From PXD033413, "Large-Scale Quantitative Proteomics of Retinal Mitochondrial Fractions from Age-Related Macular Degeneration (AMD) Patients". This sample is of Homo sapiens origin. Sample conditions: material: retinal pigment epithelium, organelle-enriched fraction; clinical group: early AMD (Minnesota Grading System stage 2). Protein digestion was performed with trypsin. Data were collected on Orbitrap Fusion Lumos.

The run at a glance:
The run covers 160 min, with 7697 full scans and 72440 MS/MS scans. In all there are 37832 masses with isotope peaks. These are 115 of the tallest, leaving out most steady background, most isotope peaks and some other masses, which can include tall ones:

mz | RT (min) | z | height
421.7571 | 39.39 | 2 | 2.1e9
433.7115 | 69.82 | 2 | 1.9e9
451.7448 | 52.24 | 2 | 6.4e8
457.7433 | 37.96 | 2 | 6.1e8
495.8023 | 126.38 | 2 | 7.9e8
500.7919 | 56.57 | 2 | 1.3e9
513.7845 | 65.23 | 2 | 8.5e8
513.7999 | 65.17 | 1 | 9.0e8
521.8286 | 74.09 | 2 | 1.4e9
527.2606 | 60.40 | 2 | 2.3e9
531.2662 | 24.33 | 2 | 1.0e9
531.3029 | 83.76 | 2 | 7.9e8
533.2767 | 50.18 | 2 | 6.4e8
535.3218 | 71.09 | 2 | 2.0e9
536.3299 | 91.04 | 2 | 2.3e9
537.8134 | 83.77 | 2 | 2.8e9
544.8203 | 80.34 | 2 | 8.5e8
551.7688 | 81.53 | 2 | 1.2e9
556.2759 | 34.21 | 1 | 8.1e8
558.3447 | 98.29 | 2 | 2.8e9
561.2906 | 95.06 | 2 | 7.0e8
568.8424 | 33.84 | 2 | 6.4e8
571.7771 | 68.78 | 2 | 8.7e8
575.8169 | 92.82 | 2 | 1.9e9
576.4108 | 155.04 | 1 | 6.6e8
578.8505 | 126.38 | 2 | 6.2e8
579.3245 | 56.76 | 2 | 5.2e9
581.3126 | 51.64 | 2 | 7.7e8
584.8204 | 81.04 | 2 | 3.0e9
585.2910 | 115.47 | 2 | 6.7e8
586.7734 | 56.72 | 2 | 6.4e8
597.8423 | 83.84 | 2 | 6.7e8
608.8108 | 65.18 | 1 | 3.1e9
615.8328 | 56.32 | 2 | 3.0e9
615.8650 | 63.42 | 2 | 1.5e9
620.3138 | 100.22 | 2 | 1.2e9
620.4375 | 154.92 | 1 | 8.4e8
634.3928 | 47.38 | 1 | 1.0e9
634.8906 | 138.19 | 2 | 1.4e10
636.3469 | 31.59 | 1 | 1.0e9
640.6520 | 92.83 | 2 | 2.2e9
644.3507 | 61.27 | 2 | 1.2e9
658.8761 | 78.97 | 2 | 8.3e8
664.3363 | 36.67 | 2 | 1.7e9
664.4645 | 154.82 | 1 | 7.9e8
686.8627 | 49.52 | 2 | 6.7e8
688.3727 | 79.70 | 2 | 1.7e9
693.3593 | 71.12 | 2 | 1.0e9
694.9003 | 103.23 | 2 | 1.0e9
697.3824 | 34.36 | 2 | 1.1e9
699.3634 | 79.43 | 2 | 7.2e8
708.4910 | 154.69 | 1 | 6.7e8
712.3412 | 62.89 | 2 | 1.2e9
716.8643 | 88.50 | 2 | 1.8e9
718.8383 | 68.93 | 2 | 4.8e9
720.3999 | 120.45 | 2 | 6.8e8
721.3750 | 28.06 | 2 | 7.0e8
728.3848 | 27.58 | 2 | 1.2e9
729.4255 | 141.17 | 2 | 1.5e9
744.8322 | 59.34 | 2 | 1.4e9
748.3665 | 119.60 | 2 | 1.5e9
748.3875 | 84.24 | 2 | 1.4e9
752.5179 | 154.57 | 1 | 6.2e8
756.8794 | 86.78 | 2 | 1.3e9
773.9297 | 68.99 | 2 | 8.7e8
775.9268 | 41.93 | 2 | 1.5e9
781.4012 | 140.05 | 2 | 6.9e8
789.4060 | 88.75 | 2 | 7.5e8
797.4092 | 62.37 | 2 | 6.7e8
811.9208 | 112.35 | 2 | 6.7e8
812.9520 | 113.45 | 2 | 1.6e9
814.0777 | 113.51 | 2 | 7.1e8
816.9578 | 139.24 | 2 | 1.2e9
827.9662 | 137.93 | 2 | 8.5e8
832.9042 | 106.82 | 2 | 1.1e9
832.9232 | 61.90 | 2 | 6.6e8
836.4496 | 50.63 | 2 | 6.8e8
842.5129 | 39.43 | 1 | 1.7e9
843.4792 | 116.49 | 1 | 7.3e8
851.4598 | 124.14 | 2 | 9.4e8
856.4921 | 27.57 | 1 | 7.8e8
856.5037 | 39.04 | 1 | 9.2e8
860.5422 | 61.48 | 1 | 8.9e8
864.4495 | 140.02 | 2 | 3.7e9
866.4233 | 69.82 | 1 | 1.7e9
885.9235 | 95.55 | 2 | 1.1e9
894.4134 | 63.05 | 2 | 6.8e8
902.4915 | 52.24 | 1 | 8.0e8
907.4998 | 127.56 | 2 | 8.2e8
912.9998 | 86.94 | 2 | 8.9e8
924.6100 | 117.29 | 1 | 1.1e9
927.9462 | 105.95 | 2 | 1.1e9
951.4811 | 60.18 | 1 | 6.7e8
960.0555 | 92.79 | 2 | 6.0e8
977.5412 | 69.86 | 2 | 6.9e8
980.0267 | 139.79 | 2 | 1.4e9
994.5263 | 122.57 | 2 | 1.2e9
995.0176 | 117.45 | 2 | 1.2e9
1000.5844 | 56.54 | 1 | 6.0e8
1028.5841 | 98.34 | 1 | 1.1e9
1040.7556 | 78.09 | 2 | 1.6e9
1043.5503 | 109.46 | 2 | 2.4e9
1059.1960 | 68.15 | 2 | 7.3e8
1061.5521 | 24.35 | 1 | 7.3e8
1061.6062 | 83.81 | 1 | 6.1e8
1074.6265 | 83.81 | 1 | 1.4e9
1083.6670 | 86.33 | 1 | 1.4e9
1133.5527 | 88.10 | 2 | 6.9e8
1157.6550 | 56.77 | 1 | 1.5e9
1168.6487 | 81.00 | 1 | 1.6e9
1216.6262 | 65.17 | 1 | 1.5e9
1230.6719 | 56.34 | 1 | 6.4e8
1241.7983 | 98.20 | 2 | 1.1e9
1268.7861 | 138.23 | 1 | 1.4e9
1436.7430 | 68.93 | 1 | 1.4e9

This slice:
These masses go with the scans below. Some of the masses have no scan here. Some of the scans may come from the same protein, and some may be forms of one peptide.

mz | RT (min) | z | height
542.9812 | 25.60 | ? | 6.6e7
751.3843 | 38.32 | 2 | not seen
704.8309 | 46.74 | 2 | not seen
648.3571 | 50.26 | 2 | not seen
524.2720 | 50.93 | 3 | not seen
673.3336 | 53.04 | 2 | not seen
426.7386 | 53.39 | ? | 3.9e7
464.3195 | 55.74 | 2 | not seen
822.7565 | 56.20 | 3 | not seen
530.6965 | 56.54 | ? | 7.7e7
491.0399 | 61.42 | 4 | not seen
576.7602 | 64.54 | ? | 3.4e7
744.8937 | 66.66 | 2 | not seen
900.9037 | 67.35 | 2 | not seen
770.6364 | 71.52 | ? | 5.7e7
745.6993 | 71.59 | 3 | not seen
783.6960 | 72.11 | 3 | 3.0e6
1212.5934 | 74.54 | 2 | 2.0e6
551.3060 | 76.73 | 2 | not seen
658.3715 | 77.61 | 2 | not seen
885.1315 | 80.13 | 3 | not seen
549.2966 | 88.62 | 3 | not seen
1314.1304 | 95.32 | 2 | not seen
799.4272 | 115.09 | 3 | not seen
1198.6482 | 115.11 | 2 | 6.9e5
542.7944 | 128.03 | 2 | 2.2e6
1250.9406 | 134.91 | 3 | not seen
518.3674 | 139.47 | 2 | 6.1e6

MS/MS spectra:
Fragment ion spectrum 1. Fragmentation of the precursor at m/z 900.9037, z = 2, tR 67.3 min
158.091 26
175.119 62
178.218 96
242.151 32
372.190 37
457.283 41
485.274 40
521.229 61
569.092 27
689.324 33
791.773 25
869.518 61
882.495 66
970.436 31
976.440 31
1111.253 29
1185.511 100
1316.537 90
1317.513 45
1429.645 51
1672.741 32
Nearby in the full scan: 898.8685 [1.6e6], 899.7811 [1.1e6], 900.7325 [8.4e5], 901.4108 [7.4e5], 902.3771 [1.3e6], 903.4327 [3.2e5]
Fragment annotation: 175.119 -> y_1 | 521.229 -> y_3 | 1185.511 -> y_9 | 1316.537 -> y_10 | 1429.645 -> y_11 | 1672.741 -> y_14 | 372.190 -> b_4 | 485.274 -> b_5 | 158.091 -> y_1-NH3 | 457.283 -> a_5
Shortlist: {"KGADIMYTGT(+27.99)VDC(+57.02)WR": "long shot, 20%", "KGADIMYT(+27.99)GTVDC(+57.02)WR": "long shot, 20%"}
The fragments leave the site open.
From: ADP/ATP translocase 1 (SLC25A4, P12235) (or a close relative), if the peptide is right

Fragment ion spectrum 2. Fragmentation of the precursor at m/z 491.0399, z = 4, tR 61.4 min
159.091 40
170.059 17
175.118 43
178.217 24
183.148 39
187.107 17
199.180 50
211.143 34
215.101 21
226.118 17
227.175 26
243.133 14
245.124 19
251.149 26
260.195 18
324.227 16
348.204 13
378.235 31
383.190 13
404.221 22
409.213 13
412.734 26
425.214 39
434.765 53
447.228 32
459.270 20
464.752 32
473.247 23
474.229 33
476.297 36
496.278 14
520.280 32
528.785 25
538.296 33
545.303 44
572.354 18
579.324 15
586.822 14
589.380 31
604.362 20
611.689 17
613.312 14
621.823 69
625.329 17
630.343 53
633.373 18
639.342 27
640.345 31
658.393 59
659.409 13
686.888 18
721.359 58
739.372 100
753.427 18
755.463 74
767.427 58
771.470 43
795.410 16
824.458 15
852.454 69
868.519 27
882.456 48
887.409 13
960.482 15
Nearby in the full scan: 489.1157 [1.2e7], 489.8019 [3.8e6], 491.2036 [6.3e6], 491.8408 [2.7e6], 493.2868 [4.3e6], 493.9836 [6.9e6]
Fragment annotation: 260.195 -> y_2 | 755.463 -> y_7 | 378.235 -> y_7++ | 586.822 -> y_11++ | 630.343 -> y_12++ | 686.888 -> y_13++ | 611.689 -> y_17+++ | 476.297 -> b_4 | 589.380 -> b_5 | 621.823 -> y_12-NH3++ | 459.270 -> b_4-NH3 | 572.354 -> b_5-NH3 | 348.204 -> int. PLH | 383.190 -> int. PGLD | 496.278 -> int. PGLDL
Shortlist: {"KPLHLISSSDKPGLDLLK": "very likely, 90%"}
From: Intermembrane lipid transfer protein VPS13C (VPS13C, Q709C8)

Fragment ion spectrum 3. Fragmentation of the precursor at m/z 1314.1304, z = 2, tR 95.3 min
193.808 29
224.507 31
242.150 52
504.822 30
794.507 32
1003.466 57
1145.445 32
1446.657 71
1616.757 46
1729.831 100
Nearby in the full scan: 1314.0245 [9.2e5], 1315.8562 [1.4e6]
Fragment annotation: 1003.466 -> y_8 | 1446.657 -> y_12 | 1616.757 -> y_14 | 1729.831 -> y_15 | 242.150 -> b_3
Shortlist: {"AGLQEGDQVLAVNDVDFQDIEHSK": "toss-up, 60%"}
From: PDZ domain-containing protein 11 (PDZD11, Q5EBL8), if the peptide is right

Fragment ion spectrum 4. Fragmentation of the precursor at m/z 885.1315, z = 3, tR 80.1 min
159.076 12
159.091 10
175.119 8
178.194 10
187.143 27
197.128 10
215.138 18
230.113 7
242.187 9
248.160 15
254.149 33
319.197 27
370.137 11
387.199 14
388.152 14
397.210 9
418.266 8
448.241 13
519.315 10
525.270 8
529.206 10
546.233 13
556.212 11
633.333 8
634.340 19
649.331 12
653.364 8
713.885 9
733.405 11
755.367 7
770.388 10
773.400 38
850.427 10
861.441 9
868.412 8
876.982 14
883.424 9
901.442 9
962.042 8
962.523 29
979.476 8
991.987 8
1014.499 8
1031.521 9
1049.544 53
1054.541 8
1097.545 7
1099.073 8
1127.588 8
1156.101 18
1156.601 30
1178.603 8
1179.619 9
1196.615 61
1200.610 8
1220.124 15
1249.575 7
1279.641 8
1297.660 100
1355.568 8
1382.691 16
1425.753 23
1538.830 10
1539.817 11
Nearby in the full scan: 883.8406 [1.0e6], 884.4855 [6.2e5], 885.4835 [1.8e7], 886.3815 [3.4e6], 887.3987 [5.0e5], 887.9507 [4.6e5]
Fragment annotation: 248.160 -> y_2 | 319.197 -> y_3 | 448.241 -> y_4 | 773.400 -> y_7 | 387.199 -> y_7++ | 1200.610 -> y_11 | 1297.660 -> y_12 | 649.331 -> y_12++ | 1425.753 -> y_13 | 1538.830 -> y_14 | 962.042 -> y_18++ | 1099.073 -> y_21++ | 1127.588 -> y_22++ | 1156.101 -> y_23++ | 1220.124 -> y_25++ | 215.138 -> b_2 | 1279.641 -> y_12-H2O | 197.128 -> b_2-H2O | 254.149 -> b_3-H2O | 1097.545 -> b_13-H2O | 187.143 -> a_2 | 159.076 -> int. TG | 230.113 -> int. TGA | 242.187 -> int. LK | 397.210 -> int. PGLE | 1156.601 -> y_23++ iso1
Shortlist: {"LTGAGGGGC(+57.02)GITLLKPGLEQPEVEATK": "near certain, 99%"}
From: Mevalonate kinase (MVK, Q03426)
Likely interfering peptide: GENSWFSTQVDTVATK (2+), giving 418.266 -> y_4 | 519.315 -> y_5 | 634.340 -> y_6 | 733.405 -> y_7 | 1049.544 -> y_10 | 1196.615 -> y_11 | 1382.691 -> y_12

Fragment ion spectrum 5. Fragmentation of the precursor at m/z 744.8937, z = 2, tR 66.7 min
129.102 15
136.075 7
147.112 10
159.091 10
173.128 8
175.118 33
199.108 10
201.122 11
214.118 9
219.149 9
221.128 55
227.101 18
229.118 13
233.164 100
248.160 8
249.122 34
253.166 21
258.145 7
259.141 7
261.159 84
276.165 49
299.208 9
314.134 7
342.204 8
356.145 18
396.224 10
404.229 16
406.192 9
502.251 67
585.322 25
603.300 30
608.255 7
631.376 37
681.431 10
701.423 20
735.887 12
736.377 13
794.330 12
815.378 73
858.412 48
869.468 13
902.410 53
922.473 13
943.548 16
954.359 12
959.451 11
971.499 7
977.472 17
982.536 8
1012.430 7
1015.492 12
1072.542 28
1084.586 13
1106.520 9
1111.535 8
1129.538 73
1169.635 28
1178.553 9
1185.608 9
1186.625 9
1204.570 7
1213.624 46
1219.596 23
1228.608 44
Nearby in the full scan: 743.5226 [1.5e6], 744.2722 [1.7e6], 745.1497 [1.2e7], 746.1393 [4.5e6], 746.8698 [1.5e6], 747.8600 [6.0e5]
Fragment annotation: 175.118 -> y_1 | 276.165 -> y_2 | 631.376 -> y_5 | 977.472 -> y_8 | 1106.520 -> y_9 | 1219.596 -> y_10 | 858.412 -> b_7 | 971.499 -> b_8 | 1084.586 -> b_9 | 1213.624 -> b_10 | 259.141 -> y_2-NH3 | 959.451 -> y_8-H2O | 253.166 -> b_2-NH3 | 735.887 -> parent-H2O++ | 736.377 -> parent-NH3++ | 342.204 -> int. DLL
Shortlist: {"LRLEC(+57.02)ADLLETR": "near certain, 99%"}
From: Aspartate--tRNA ligase, mitochondrial (DARS2, Q6PI48)
Likely interfering peptide: IFVGGLSPDTPEEK (2+), giving 147.112 -> y_1 | 261.159 -> b_2 | 502.251 -> y_4 | 603.300 -> y_5 | 815.378 -> y_7 | 902.410 -> y_8 | 1015.492 -> y_9 | 1129.538 -> y_11 | 1228.608 -> y_12

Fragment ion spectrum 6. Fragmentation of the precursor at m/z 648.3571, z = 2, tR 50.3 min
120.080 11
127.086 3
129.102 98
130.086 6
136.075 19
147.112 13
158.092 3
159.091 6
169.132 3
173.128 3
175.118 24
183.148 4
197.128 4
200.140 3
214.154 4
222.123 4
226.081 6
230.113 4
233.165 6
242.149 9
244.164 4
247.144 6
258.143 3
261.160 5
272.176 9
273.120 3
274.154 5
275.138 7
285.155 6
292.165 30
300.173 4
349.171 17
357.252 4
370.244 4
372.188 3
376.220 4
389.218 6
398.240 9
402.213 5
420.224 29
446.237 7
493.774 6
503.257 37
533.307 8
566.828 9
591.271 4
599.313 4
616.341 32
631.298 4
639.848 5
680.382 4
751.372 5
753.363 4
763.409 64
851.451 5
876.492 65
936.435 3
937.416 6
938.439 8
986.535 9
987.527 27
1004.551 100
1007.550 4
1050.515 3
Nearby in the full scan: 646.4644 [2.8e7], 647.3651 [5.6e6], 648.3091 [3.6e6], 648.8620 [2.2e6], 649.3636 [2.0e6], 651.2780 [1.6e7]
Fragment annotation: 175.118 -> y_1 | 389.218 -> y_3 | 446.237 -> y_4 | 503.257 -> y_5 | 616.341 -> y_6 | 763.409 -> y_7 | 876.492 -> y_8 | 1004.551 -> y_9 | 566.828 -> y_10++ | 292.165 -> b_2 | 420.224 -> b_3 | 533.307 -> b_4 | 680.382 -> b_5 | 158.092 -> y_1-NH3 | 273.120 -> y_2-NH3 | 372.188 -> y_3-NH3 | 599.313 -> y_6-NH3 | 986.535 -> y_9-H2O | 987.527 -> y_9-NH3 | 493.774 -> y_9-H2O++ | 274.154 -> b_2-H2O | 275.138 -> b_2-NH3 | 402.213 -> b_3-H2O | 639.848 -> parent-NH3++ | 214.154 -> int. QL-CO | 233.165 -> int. LF-CO | 242.149 -> int. QL | 261.160 -> int. LF | 370.244 -> int. KQL | 120.080 -> imm F | 136.075 -> imm Y
Shortlist: {"YKQLFLGGVDR": "near certain, 99%"}
From: ADP/ATP translocase 1 (SLC25A4, P12235)

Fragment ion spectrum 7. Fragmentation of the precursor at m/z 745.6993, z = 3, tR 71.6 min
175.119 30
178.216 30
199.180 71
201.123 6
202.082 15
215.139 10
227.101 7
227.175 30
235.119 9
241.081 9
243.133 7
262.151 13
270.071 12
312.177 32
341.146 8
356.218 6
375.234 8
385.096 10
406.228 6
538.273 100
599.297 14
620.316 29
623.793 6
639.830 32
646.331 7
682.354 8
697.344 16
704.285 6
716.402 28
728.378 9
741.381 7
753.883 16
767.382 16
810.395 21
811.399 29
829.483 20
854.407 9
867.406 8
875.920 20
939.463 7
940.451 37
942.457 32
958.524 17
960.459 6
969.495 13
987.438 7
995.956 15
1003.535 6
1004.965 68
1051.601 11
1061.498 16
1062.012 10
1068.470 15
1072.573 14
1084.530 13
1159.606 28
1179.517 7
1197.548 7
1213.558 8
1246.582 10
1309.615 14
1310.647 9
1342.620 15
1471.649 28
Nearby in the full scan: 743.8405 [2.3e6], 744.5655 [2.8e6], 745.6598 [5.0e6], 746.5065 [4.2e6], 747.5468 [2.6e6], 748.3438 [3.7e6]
Fragment annotation: 175.119 -> y_1 | 312.177 -> y_2 | 538.273 -> y_4 | 639.830 -> y_10++ | 697.344 -> y_11++ | 753.883 -> y_12++ | 811.399 -> y_13++ | 875.920 -> y_14++ | 1004.965 -> y_16++ | 1061.498 -> y_17++ | 227.175 -> b_2 | 356.218 -> b_3 | 867.406 -> y_14-NH3++ | 995.956 -> y_16-H2O++ | 1068.470 -> b_9-H2O | 199.180 -> a_2 | 215.139 -> int. LE-CO | 227.101 -> int. PE | 243.133 -> int. LE
Shortlist: {"LLEEEDLDELNIRDPEHR": "near certain, 99%"}
From: SAM and SH3 domain-containing protein 1 (SASH1, O94885)

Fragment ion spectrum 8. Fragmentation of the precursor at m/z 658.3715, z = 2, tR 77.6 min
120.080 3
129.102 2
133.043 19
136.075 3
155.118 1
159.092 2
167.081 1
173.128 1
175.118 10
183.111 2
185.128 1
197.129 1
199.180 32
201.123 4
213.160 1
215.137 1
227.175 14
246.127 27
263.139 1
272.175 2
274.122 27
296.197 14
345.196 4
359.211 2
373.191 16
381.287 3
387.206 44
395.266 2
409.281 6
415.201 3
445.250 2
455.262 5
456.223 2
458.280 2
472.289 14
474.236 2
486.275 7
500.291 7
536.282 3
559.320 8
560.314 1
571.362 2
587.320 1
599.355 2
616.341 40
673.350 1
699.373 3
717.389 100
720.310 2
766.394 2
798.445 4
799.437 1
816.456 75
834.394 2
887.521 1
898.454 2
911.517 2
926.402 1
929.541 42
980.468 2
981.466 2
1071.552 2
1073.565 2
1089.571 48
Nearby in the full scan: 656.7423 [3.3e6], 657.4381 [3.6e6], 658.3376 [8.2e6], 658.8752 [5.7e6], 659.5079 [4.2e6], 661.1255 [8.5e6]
Fragment annotation: 175.118 -> y_1 | 472.289 -> y_4 | 559.320 -> y_5 | 616.341 -> y_6 | 717.389 -> y_7 | 816.456 -> y_8 | 929.541 -> y_9 | 1089.571 -> y_10 | 227.175 -> b_2 | 387.206 -> b_3 | 500.291 -> b_4 | 599.355 -> b_5 | 455.262 -> y_4-NH3 | 699.373 -> y_7-H2O | 798.445 -> y_8-H2O | 799.437 -> y_8-NH3 | 1071.552 -> y_10-H2O | 536.282 -> y_10-H2O++ | 199.180 -> a_2 | 359.211 -> a_3 | 571.362 -> a_5 | 173.128 -> int. VT-CO | 183.111 -> int. VT-H2O | 201.123 -> int. VT | 213.160 -> int. LV | 246.127 -> int. IC(+57.02)-CO | 274.122 -> int. IC(+57.02) | 373.191 -> int. C(+57.02)LV | 474.236 -> int. C(+57.02)LVT | 486.275 -> int. IC(+57.02)LV | 133.043 -> imm C(cam)
Shortlist: {"LIC(+57.02)LVTGSPSIR": "near certain, 99%"}
From: Aspartate--tRNA ligase, mitochondrial (DARS2, Q6PI48)

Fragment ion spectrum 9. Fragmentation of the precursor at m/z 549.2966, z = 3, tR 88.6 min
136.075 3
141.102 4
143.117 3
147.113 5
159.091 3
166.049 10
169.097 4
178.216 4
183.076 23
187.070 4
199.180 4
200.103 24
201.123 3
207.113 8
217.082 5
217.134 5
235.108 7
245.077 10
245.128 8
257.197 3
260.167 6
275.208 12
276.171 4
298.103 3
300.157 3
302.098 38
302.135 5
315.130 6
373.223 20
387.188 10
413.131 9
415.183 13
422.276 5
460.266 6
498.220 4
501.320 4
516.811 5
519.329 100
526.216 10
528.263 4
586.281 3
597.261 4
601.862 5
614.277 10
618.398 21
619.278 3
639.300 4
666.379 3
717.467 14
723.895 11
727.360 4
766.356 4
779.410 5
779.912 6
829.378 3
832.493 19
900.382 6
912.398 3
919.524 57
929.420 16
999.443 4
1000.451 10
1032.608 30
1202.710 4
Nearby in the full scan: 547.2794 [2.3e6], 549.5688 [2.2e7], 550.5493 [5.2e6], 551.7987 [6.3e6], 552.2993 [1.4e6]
Fragment annotation: 147.113 -> y_1 | 618.398 -> y_5 | 717.467 -> y_6 | 832.493 -> y_7 | 666.379 -> y_11++ | 315.130 -> b_3 | 929.420 -> b_8 | 298.103 -> b_3-NH3 | 498.220 -> b_5-NH3 | 912.398 -> b_8-NH3
Shortlist: {"ENALSE(+57.02)LDVPFKVK": "long shot, 25%", "ENALE(+57.02)SLDVPFKVK": "long shot, 10%"}
The peaks leave doubt about the order of one residue pair.
From: Intermembrane lipid transfer protein VPS13C (VPS13C, Q709C8), if the peptide is right

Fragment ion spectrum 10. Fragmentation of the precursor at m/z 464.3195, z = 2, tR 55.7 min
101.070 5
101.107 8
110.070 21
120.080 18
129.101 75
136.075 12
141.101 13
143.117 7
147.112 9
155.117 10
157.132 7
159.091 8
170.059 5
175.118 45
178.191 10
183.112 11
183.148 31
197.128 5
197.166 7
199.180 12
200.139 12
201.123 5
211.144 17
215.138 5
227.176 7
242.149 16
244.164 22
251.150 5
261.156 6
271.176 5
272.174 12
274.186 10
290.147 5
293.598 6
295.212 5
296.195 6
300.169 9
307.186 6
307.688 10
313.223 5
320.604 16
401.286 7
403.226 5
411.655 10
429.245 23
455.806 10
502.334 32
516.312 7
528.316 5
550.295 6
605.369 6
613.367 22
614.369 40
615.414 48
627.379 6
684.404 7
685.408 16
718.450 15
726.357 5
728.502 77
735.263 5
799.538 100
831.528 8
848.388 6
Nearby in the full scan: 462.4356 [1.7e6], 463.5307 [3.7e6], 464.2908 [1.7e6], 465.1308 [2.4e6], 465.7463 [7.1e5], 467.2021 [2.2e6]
Fragment annotation: 175.118 -> y_1 | 401.286 -> y_3 | 502.334 -> y_4 | 615.414 -> y_5 | 728.502 -> y_6 | 799.538 -> y_7 | 200.139 -> b_2 | 313.223 -> b_3 | 271.176 -> y_2-NH3 | 183.112 -> b_2-NH3 | 295.212 -> b_3-H2O | 296.195 -> b_3-NH3 | 101.107 -> a_1 | 455.806 -> parent-NH3++
Shortlist: {"KAILTLLR": "near certain, 99%"}
From: 85/88 kDa calcium-independent phospholipase A2 (PLA2G6, O60733)
Likely interfering peptide: AGLAPLEVR (2+), giving 242.149 -> b_3 | 274.186 -> y_2 | 403.226 -> y_3 | 516.312 -> y_4 | 613.367 -> y_5 | 684.404 -> y_6

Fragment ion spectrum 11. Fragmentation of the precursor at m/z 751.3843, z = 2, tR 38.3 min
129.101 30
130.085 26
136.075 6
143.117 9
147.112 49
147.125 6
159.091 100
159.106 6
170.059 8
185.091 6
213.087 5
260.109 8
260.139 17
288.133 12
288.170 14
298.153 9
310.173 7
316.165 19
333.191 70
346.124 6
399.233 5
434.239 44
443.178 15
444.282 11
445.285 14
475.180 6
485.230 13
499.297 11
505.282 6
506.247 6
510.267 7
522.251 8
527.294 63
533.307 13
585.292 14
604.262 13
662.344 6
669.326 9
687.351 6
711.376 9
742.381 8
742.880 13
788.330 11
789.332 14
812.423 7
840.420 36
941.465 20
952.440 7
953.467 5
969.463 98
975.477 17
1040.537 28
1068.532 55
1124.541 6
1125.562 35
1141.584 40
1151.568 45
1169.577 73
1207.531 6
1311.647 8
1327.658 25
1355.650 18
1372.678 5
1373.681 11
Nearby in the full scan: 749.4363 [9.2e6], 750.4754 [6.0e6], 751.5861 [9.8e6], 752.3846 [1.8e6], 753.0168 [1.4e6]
Fragment annotation: 147.112 -> y_1 | 333.191 -> y_2 | 434.239 -> y_3 | 533.307 -> y_4 | 662.344 -> y_5 | 975.477 -> y_8 | 399.233 -> b_3 | 527.294 -> b_4 | 711.376 -> b_6 | 840.420 -> b_7 | 969.463 -> b_8 | 485.230 -> b_8++ | 1068.532 -> b_9 | 1169.577 -> b_10 | 585.292 -> b_10++ | 1355.650 -> b_11 | 129.101 -> y_1-H2O | 130.085 -> y_1-NH3 | 316.165 -> y_2-NH3 | 1327.658 -> y_11-H2O | 510.267 -> b_4-NH3 | 952.440 -> b_8-NH3 | 1151.568 -> b_10-H2O | 669.326 -> b_11-H2O++ | 499.297 -> a_4 | 812.423 -> a_7 | 941.465 -> a_8 | 1040.537 -> a_9 | 1141.584 -> a_10 | 742.381 -> parent-H2O++ | 185.091 -> int. PS | 260.139 -> int. TW-CO | 288.133 -> int. TW | 346.124 -> int. SEE | 443.178 -> int. PSEE | 159.091 -> imm W | 742.880 -> parent-H2O++ iso1
Shortlist: {"RELQPSEEVTWK": "near certain, 99%"}
From: NADH dehydrogenase [ubiquinone] 1 beta subcomplex subunit 1 (NDUFB1, O75438)

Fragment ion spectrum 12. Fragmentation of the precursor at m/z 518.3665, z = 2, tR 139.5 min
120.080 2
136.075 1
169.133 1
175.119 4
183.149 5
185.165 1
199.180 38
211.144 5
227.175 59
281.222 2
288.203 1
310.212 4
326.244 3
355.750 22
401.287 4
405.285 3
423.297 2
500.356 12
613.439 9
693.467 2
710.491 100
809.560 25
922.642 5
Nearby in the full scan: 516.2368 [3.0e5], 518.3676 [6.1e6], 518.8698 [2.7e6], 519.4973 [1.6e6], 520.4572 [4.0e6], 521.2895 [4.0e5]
Fragment annotation: 175.119 -> y_1 | 288.203 -> y_2 | 401.287 -> y_3 | 500.356 -> y_4 | 613.439 -> y_5 | 710.491 -> y_6 | 355.750 -> y_6++ | 809.560 -> y_7 | 405.285 -> y_7++ | 922.642 -> y_8 | 227.175 -> b_2 | 326.244 -> b_3 | 423.297 -> b_4 | 693.467 -> y_6-NH3 | 199.180 -> a_2 | 183.149 -> int. PL-CO | 211.144 -> int. PL | 310.212 -> int. LVP
Shortlist: {"ILVPLVLLR": "near certain, 99%"}
From: Bcl-2-like protein 13 (BCL2L13, Q9BXK5)

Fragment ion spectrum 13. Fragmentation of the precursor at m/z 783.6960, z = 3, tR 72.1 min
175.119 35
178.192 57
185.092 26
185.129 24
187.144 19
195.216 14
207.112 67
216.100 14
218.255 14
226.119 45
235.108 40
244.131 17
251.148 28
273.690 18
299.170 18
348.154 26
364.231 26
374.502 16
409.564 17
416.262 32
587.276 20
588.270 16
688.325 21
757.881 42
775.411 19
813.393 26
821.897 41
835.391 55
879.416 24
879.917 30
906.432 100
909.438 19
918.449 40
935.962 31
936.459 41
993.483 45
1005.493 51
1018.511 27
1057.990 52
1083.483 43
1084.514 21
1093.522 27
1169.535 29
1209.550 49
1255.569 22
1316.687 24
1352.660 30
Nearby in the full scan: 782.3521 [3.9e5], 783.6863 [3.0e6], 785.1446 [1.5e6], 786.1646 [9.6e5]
Fragment annotation: 175.119 -> y_1 | 416.262 -> y_3 | 918.449 -> y_8 | 757.881 -> y_13++ | 821.897 -> y_14++ | 879.416 -> y_15++ | 935.962 -> y_16++ | 993.483 -> y_17++ | 1057.990 -> y_18++ | 1093.522 -> y_19++ | 235.108 -> b_2 | 813.393 -> y_14-NH3++ | 1084.514 -> y_19-H2O++ | 835.391 -> b_15-H2O++ | 207.112 -> a_2 | 879.917 -> y_15++ iso1 | 936.459 -> y_16++ iso1
Shortlist: {"YAEDLDQPERDVAANMDQIR": "near certain, 99%"}
From: SAM and SH3 domain-containing protein 1 (SASH1, O94885)

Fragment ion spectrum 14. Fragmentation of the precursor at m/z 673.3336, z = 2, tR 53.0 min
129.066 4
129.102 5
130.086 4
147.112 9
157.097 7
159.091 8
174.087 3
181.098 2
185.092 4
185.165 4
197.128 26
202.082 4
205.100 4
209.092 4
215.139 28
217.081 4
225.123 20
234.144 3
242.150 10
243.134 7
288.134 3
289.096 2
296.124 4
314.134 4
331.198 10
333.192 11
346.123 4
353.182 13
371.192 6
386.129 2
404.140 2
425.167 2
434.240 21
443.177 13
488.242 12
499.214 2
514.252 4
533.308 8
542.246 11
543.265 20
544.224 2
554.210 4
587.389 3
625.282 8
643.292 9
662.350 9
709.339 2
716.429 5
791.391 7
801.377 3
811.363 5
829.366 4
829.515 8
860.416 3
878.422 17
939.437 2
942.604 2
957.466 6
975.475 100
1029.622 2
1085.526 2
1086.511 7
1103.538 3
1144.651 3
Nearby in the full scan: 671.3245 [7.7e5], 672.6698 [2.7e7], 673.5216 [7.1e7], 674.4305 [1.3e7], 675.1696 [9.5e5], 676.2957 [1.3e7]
Relative to scan 11, the neutral mass is about 156.10 Da lighter. The peaks in common include scan 11's y_1, y_2, y_3, y_4, y_5 and y_8. Moved by the same mass: scan 11's b_3 to 243.134 (b_2 here), b_4 to 371.192 (b_3 here).
Fragment annotation: 147.112 -> y_1 | 333.192 -> y_2 | 434.240 -> y_3 | 533.308 -> y_4 | 662.350 -> y_5 | 791.391 -> y_6 | 878.422 -> y_7 | 975.475 -> y_8 | 488.242 -> y_8++ | 1103.538 -> y_9 | 243.134 -> b_2 | 371.192 -> b_3 | 129.102 -> y_1-H2O | 130.086 -> y_1-NH3 | 860.416 -> y_7-H2O | 957.466 -> y_8-H2O | 1085.526 -> y_9-H2O | 1086.511 -> y_9-NH3 | 543.265 -> y_9-H2O++ | 225.123 -> b_2-H2O | 353.182 -> b_3-H2O | 215.139 -> a_2 | 157.097 -> int. PS-CO | 185.092 -> int. PS | 217.081 -> int. SE | 242.150 -> int. LQ | 288.134 -> int. TW | 296.124 -> int. PSE-H2O | 314.134 -> int. PSE | 346.123 -> int. SEE | 443.177 -> int. PSEE | 542.246 -> int. PSEEV | 643.292 -> int. PSEEVT | 159.091 -> imm W
Shortlist: {"ELQPSEEVTWK": "near certain, 99%"}
From: NADH dehydrogenase [ubiquinone] 1 beta subcomplex subunit 1 (NDUFB1, O75438)
Likely interfering peptide: NSDSILEAIQKK (2+), giving 202.082 -> b_2 | 404.140 -> b_4 | 587.389 -> y_5 | 716.429 -> y_6 | 829.515 -> y_7 | 1144.651 -> y_10

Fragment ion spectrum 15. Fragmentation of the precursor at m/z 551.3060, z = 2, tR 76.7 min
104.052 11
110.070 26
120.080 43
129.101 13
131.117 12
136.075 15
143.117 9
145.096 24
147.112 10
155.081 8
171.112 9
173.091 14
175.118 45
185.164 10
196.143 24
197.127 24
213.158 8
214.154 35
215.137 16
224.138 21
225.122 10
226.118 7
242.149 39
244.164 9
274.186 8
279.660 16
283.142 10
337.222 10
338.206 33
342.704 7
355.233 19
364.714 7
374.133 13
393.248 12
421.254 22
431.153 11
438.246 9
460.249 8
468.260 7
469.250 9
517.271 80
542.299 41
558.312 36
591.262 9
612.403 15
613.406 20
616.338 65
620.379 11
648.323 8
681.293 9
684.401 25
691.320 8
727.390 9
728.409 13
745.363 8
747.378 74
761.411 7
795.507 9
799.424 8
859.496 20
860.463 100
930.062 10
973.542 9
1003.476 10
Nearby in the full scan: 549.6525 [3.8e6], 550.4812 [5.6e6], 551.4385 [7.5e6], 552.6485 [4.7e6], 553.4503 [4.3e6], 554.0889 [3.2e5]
Fragment annotation: 175.118 -> y_1 | 460.249 -> y_4 | 517.271 -> y_5 | 616.338 -> y_6 | 747.378 -> y_7 | 860.463 -> y_8 | 973.542 -> y_9 | 242.149 -> b_2 | 355.233 -> b_3 | 224.138 -> b_2-H2O | 225.122 -> b_2-NH3 | 337.222 -> b_3-H2O | 338.206 -> b_3-NH3 | 468.260 -> b_4-H2O | 469.250 -> b_4-NH3 | 214.154 -> a_2 | 542.299 -> parent-H2O++ | 143.117 -> int. GL-CO | 171.112 -> int. GL | 104.052 -> imm M
Shortlist: {"QLLMVGGLDR": "near certain, 99%"}
From: Aspartate--tRNA ligase, mitochondrial (DARS2, Q6PI48)

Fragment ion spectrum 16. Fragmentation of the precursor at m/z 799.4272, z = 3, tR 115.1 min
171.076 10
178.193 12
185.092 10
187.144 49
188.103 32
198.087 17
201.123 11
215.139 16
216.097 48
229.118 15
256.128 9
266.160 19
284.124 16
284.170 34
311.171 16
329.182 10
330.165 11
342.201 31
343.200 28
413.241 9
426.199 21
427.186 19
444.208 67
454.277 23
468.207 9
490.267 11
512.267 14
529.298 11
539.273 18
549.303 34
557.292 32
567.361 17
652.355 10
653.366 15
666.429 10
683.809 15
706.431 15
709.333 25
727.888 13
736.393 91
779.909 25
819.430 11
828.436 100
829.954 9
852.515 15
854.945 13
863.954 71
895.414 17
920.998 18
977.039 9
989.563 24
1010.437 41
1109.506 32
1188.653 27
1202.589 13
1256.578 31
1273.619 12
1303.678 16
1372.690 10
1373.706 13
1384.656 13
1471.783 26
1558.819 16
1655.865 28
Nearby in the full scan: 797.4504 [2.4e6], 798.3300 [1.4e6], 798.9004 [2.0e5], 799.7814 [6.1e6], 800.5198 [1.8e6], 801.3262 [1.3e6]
Fragment annotation: 284.170 -> y_2 | 454.277 -> y_4 | 567.361 -> y_5 | 666.429 -> y_6 | 852.515 -> y_7 | 989.563 -> y_8 | 1188.653 -> y_10 | 1303.678 -> y_11 | 652.355 -> y_11++ | 1471.783 -> y_13 | 736.393 -> y_13++ | 1558.819 -> y_14 | 779.909 -> y_14++ | 1655.865 -> y_15 | 828.436 -> y_15++ | 863.954 -> y_16++ | 977.039 -> y_18++ | 216.097 -> b_2 | 329.182 -> b_3 | 444.208 -> b_4 | 557.292 -> b_5 | 266.160 -> y_2-H2O | 819.430 -> y_15-H2O++ | 854.945 -> y_16-H2O++ | 198.087 -> b_2-H2O | 311.171 -> b_3-H2O | 426.199 -> b_4-H2O | 427.186 -> b_4-NH3 | 188.103 -> a_2 | 529.298 -> a_5 | 185.092 -> int. PS | 201.123 -> int. LD-CO | 229.118 -> int. LD | 256.128 -> int. APS | 284.124 -> int. PAD | 330.165 -> int. TLD | 342.201 -> int. LDL | 413.241 -> int. DLIA | 468.207 -> int. PSPAD
Shortlist: {"NTLDLIAPSPADAQHWVLGLHK": "near certain, 99%"}
From: 1-phosphatidylinositol 4,5-bisphosphate phosphodiesterase delta-1 (PLCD1, P51178)
Likely interfering peptide: TIQFVDWC(+57.02)PTGFK (2+), giving 215.139 -> b_2 | 343.200 -> b_3 | 490.267 -> b_4 | 549.303 -> y_5 | 709.333 -> y_6 | 895.414 -> y_7 | 1010.437 -> y_8 | 1109.506 -> y_9 | 1256.578 -> y_10

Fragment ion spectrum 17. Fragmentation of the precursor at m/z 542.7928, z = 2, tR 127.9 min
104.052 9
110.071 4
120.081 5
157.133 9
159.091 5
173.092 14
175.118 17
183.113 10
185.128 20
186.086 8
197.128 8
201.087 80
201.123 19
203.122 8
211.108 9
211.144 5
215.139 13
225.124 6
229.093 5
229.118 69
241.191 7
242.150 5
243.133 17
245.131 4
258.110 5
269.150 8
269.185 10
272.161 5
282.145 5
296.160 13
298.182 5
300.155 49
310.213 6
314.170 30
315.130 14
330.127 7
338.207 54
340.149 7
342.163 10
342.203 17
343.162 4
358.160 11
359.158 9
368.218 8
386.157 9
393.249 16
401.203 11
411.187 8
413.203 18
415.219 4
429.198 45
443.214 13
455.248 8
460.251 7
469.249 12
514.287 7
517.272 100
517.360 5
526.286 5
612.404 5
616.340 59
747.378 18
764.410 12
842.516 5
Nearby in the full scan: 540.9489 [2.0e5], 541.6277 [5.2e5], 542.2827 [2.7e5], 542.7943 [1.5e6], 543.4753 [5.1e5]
Against scan 15, this peptide measures about 17.03 Da lighter. Recurring here: that scan's y_1, y_4, y_5, y_6 and y_7. Shifted by that mass: scan 15's b_2 to 225.124, b_3 to 338.207.
Fragment annotation: 175.118 -> y_1 | 460.251 -> y_4 | 517.272 -> y_5 | 616.340 -> y_6 | 747.378 -> y_7 | 225.124 -> b_2 | 338.207 -> b_3 | 469.249 -> b_4 | 197.128 -> a_2 | 310.213 -> a_3 | 343.162 -> int. GGLD | 104.052 -> imm M
Shortlist: {"(-17.03)-QLLMVGGLDR": "near certain, 99%"}
From: Aspartate--tRNA ligase, mitochondrial (DARS2, Q6PI48)

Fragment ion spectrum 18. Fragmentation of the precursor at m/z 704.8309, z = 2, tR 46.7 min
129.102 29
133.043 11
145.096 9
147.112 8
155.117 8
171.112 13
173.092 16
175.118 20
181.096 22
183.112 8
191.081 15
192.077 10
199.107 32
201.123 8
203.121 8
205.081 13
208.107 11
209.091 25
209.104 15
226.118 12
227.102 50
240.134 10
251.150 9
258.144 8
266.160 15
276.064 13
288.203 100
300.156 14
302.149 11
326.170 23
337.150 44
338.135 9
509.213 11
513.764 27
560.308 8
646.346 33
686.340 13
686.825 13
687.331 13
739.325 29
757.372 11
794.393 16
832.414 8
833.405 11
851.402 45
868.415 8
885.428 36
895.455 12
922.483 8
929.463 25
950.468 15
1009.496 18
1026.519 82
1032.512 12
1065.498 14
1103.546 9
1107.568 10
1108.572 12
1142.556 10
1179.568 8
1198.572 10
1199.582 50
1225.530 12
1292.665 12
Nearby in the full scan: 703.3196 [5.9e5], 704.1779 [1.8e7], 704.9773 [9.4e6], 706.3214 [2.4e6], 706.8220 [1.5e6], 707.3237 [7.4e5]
Fragment annotation: 205.081 -> y_2 | 258.144 -> b_2 | 686.340 -> b_6 | 757.372 -> b_7 | 885.428 -> b_8 | 1032.512 -> b_9 | 1103.546 -> b_10 | 240.134 -> b_2-H2O | 868.415 -> b_8-NH3
Shortlist: {"KEIEDAAQFATAD": "very likely, 90%"}
From: Pyruvate dehydrogenase E1 component subunit alpha, somatic form, mitochondrial (PDHA1, P08559)

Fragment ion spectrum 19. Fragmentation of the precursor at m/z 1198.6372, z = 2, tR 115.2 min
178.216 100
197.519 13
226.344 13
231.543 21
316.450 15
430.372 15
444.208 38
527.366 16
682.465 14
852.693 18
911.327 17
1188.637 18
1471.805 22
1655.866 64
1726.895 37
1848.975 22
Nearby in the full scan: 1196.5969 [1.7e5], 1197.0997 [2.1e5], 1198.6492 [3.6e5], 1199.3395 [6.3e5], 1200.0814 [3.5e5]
The same neutral mass as scan 16, in a different charge state and at about the same time. Shared peaks include that scan's b_4, y_13 and y_15.
Fragment annotation: 1471.805 -> y_13 | 1655.866 -> y_15 | 1726.895 -> y_16 | 444.208 -> b_4
Shortlist: {"NTLDLIAPSPADAQHWVLGLHK": "toss-up, 60%"}
From: 1-phosphatidylinositol 4,5-bisphosphate phosphodiesterase delta-1 (PLCD1, P51178), if the peptide is right

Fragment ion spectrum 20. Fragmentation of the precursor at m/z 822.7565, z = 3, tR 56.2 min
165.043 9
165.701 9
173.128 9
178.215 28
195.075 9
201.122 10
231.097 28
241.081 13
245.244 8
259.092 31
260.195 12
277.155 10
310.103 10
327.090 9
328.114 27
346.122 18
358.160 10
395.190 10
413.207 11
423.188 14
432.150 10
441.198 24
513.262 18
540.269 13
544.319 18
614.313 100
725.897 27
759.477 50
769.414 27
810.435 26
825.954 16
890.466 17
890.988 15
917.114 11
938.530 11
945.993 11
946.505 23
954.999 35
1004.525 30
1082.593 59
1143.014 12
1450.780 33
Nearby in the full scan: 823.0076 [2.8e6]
Fragment annotation: 614.313 -> y_6 | 810.435 -> y_8 | 938.530 -> y_9 | 1450.780 -> y_14 | 725.897 -> y_14++ | 769.414 -> y_15++ | 825.954 -> y_16++ | 890.466 -> y_17++ | 954.999 -> y_18++ | 1004.525 -> y_19++ | 259.092 -> b_2 | 346.122 -> b_3 | 945.993 -> y_18-H2O++ | 241.081 -> b_2-H2O | 328.114 -> b_3-H2O | 441.198 -> b_4-H2O | 540.269 -> b_5-H2O | 231.097 -> a_2 | 173.128 -> int. SL-CO | 201.122 -> int. SL | 358.160 -> int. VEE | 513.262 -> int. PASEK
Shortlist: {"EESLVEELSPASEKKPVPPSEGK": "near certain, 99%"}
From: Bcl-2-like protein 13 (BCL2L13, Q9BXK5)

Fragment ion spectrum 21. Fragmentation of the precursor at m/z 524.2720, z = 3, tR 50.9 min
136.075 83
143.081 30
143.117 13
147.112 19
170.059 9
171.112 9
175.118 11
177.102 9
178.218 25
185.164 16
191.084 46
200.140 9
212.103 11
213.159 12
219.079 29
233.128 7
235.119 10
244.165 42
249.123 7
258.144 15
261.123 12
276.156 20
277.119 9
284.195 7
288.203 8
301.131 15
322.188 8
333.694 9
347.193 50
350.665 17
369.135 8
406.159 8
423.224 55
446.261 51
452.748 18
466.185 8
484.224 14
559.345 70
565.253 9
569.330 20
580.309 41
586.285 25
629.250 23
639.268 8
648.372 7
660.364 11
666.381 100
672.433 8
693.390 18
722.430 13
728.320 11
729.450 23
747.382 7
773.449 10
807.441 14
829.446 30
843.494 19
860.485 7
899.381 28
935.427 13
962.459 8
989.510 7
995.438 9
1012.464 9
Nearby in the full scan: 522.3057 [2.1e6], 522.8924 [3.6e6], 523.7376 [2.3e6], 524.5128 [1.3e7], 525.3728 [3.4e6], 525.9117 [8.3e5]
Fragment annotation: 147.112 -> y_1 | 276.156 -> y_2 | 347.193 -> y_3 | 446.261 -> y_4 | 559.345 -> y_5 | 672.433 -> y_6 | 729.450 -> y_7 | 843.494 -> y_8 | 261.123 -> b_2 | 629.250 -> b_5 | 728.320 -> b_6 | 899.381 -> b_8 | 1012.464 -> b_9 | 258.144 -> y_2-H2O | 995.438 -> b_9-NH3 | 233.128 -> a_2 | 284.195 -> int. GLL | 369.135 -> int. HC(+57.02)A | 466.185 -> int. PHC(+57.02)A | 565.253 -> int. PHC(+57.02)AV | 136.075 -> imm Y
Shortlist: {"YPHC(+57.02)AVNGLLVAEK": "near certain, 99%"}
From: ER membrane protein complex subunit 8 (EMC8, O43402)

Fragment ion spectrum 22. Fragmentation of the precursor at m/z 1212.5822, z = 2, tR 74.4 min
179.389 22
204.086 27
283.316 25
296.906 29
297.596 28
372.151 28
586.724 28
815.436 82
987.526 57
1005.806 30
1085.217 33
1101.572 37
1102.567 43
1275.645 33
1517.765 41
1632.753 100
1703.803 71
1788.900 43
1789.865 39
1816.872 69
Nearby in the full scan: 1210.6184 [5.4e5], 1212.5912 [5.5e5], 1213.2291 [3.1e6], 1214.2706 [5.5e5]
Fragment annotation: 815.436 -> b_7 | 987.526 -> b_9 | 1101.572 -> b_10 | 1275.645 -> b_12 | 1632.753 -> b_15 | 1703.803 -> b_16 | 1816.872 -> b_17 | 1102.567 -> b_10 iso1
Shortlist: {"VLFRPSDTANSSNQDALSSNTSL": "very likely, 90%"}
From: ER membrane protein complex subunit 5 (MMGT1, Q8N4V1)

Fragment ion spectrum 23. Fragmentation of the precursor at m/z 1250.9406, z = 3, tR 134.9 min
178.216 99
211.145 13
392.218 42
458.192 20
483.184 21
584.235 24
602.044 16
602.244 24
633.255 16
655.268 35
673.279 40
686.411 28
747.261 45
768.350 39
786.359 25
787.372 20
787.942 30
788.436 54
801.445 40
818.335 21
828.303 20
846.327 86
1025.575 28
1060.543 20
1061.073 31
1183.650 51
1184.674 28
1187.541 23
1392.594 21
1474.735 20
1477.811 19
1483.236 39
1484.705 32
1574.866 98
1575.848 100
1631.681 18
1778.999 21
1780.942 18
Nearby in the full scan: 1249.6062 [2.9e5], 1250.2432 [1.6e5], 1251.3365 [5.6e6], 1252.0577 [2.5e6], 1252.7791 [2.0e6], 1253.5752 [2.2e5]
Fragment annotation: 392.218 -> y_3 | 1025.575 -> y_9 | 1477.811 -> y_14 | 1574.866 -> y_15 | 787.942 -> y_15++ | 1483.236 -> y_28++ | 602.244 -> b_7 | 673.279 -> b_8 | 786.359 -> b_9 | 1631.681 -> b_17 | 1474.735 -> y_28-NH3++ | 584.235 -> b_7-H2O | 655.268 -> b_8-H2O | 768.350 -> b_9-H2O
Shortlist: {"ATEGGGEALPSGSEC(+57.02)EVPLMGFPGPGLQSPLHAKPYI": "toss-up, 60%"}
From: Vasorin (VASN, Q6EMK4), if the peptide is right

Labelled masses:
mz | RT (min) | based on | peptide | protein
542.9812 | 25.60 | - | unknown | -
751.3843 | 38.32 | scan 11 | RELQPSEEVTWK | NDUFB1
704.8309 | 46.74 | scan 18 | KEIEDAAQFATAD | PDHA1
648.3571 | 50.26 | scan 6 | YKQLFLGGVDR | SLC25A4
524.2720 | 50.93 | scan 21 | YPHC(+57.02)AVNGLLVAEK | EMC8
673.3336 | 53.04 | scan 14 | ELQPSEEVTWK | NDUFB1
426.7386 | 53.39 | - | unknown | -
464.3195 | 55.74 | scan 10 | KAILTLLR | PLA2G6
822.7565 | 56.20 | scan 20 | EESLVEELSPASEKKPVPPSEGK | BCL2L13
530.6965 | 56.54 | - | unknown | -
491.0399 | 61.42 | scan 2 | KPLHLISSSDKPGLDLLK | VPS13C
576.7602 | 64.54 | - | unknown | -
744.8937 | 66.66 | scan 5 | LRLEC(+57.02)ADLLETR | DARS2
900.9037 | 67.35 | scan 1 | KGADIMYTGT(+27.99)VDC(+57.02)WR (only a guess) | SLC25A4 (or a close relative), if the peptide is right
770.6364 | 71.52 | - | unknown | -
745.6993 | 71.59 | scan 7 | LLEEEDLDELNIRDPEHR | SASH1
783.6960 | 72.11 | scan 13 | YAEDLDQPERDVAANMDQIR | SASH1
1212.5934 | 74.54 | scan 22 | VLFRPSDTANSSNQDALSSNTSL | MMGT1
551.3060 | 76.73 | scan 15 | QLLMVGGLDR | DARS2
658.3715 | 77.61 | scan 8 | LIC(+57.02)LVTGSPSIR | DARS2
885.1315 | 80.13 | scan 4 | LTGAGGGGC(+57.02)GITLLKPGLEQPEVEATK | MVK
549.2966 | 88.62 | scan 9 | ENALSE(+57.02)LDVPFKVK (only a guess) | VPS13C, if the peptide is right
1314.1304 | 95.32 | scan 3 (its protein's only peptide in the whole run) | AGLQEGDQVLAVNDVDFQDIEHSK (uncertain) | PDZD11, if the peptide is right (rests on one peptide)
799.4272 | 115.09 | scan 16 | NTLDLIAPSPADAQHWVLGLHK | PLCD1
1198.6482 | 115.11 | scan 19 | NTLDLIAPSPADAQHWVLGLHK (uncertain) | PLCD1, if the peptide is right
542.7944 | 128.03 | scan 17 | (-17.03)-QLLMVGGLDR | DARS2
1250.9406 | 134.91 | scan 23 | ATEGGGEALPSGSEC(+57.02)EVPLMGFPGPGLQSPLHAKPYI (uncertain) | VASN, if the peptide is right
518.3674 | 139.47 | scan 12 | ILVPLVLLR | BCL2L13

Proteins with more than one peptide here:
- Scans 5, 8, 15 and 17: 3 peptides of Aspartate--tRNA ligase, mitochondrial (DARS2, Q6PI48). These scans cover residues 248-257, 455-466 and 588-599 of its 645 residues.
- Scans 7 and 13: 2 peptides of SAM and SH3 domain-containing protein 1 (SASH1, O94885). These scans cover residues 667-684 and 1130-1149 of its 1247 residues.
- Scans 11 and 14: 2 peptides of NADH dehydrogenase [ubiquinone] 1 beta subcomplex subunit 1 (NDUFB1, O75438). These scans cover residues 47-58 of its 58 residues.
- Scans 12 and 20: 2 peptides of Bcl-2-like protein 13 (BCL2L13, Q9BXK5). These scans cover residues 153-161 and 418-440 of its 485 residues.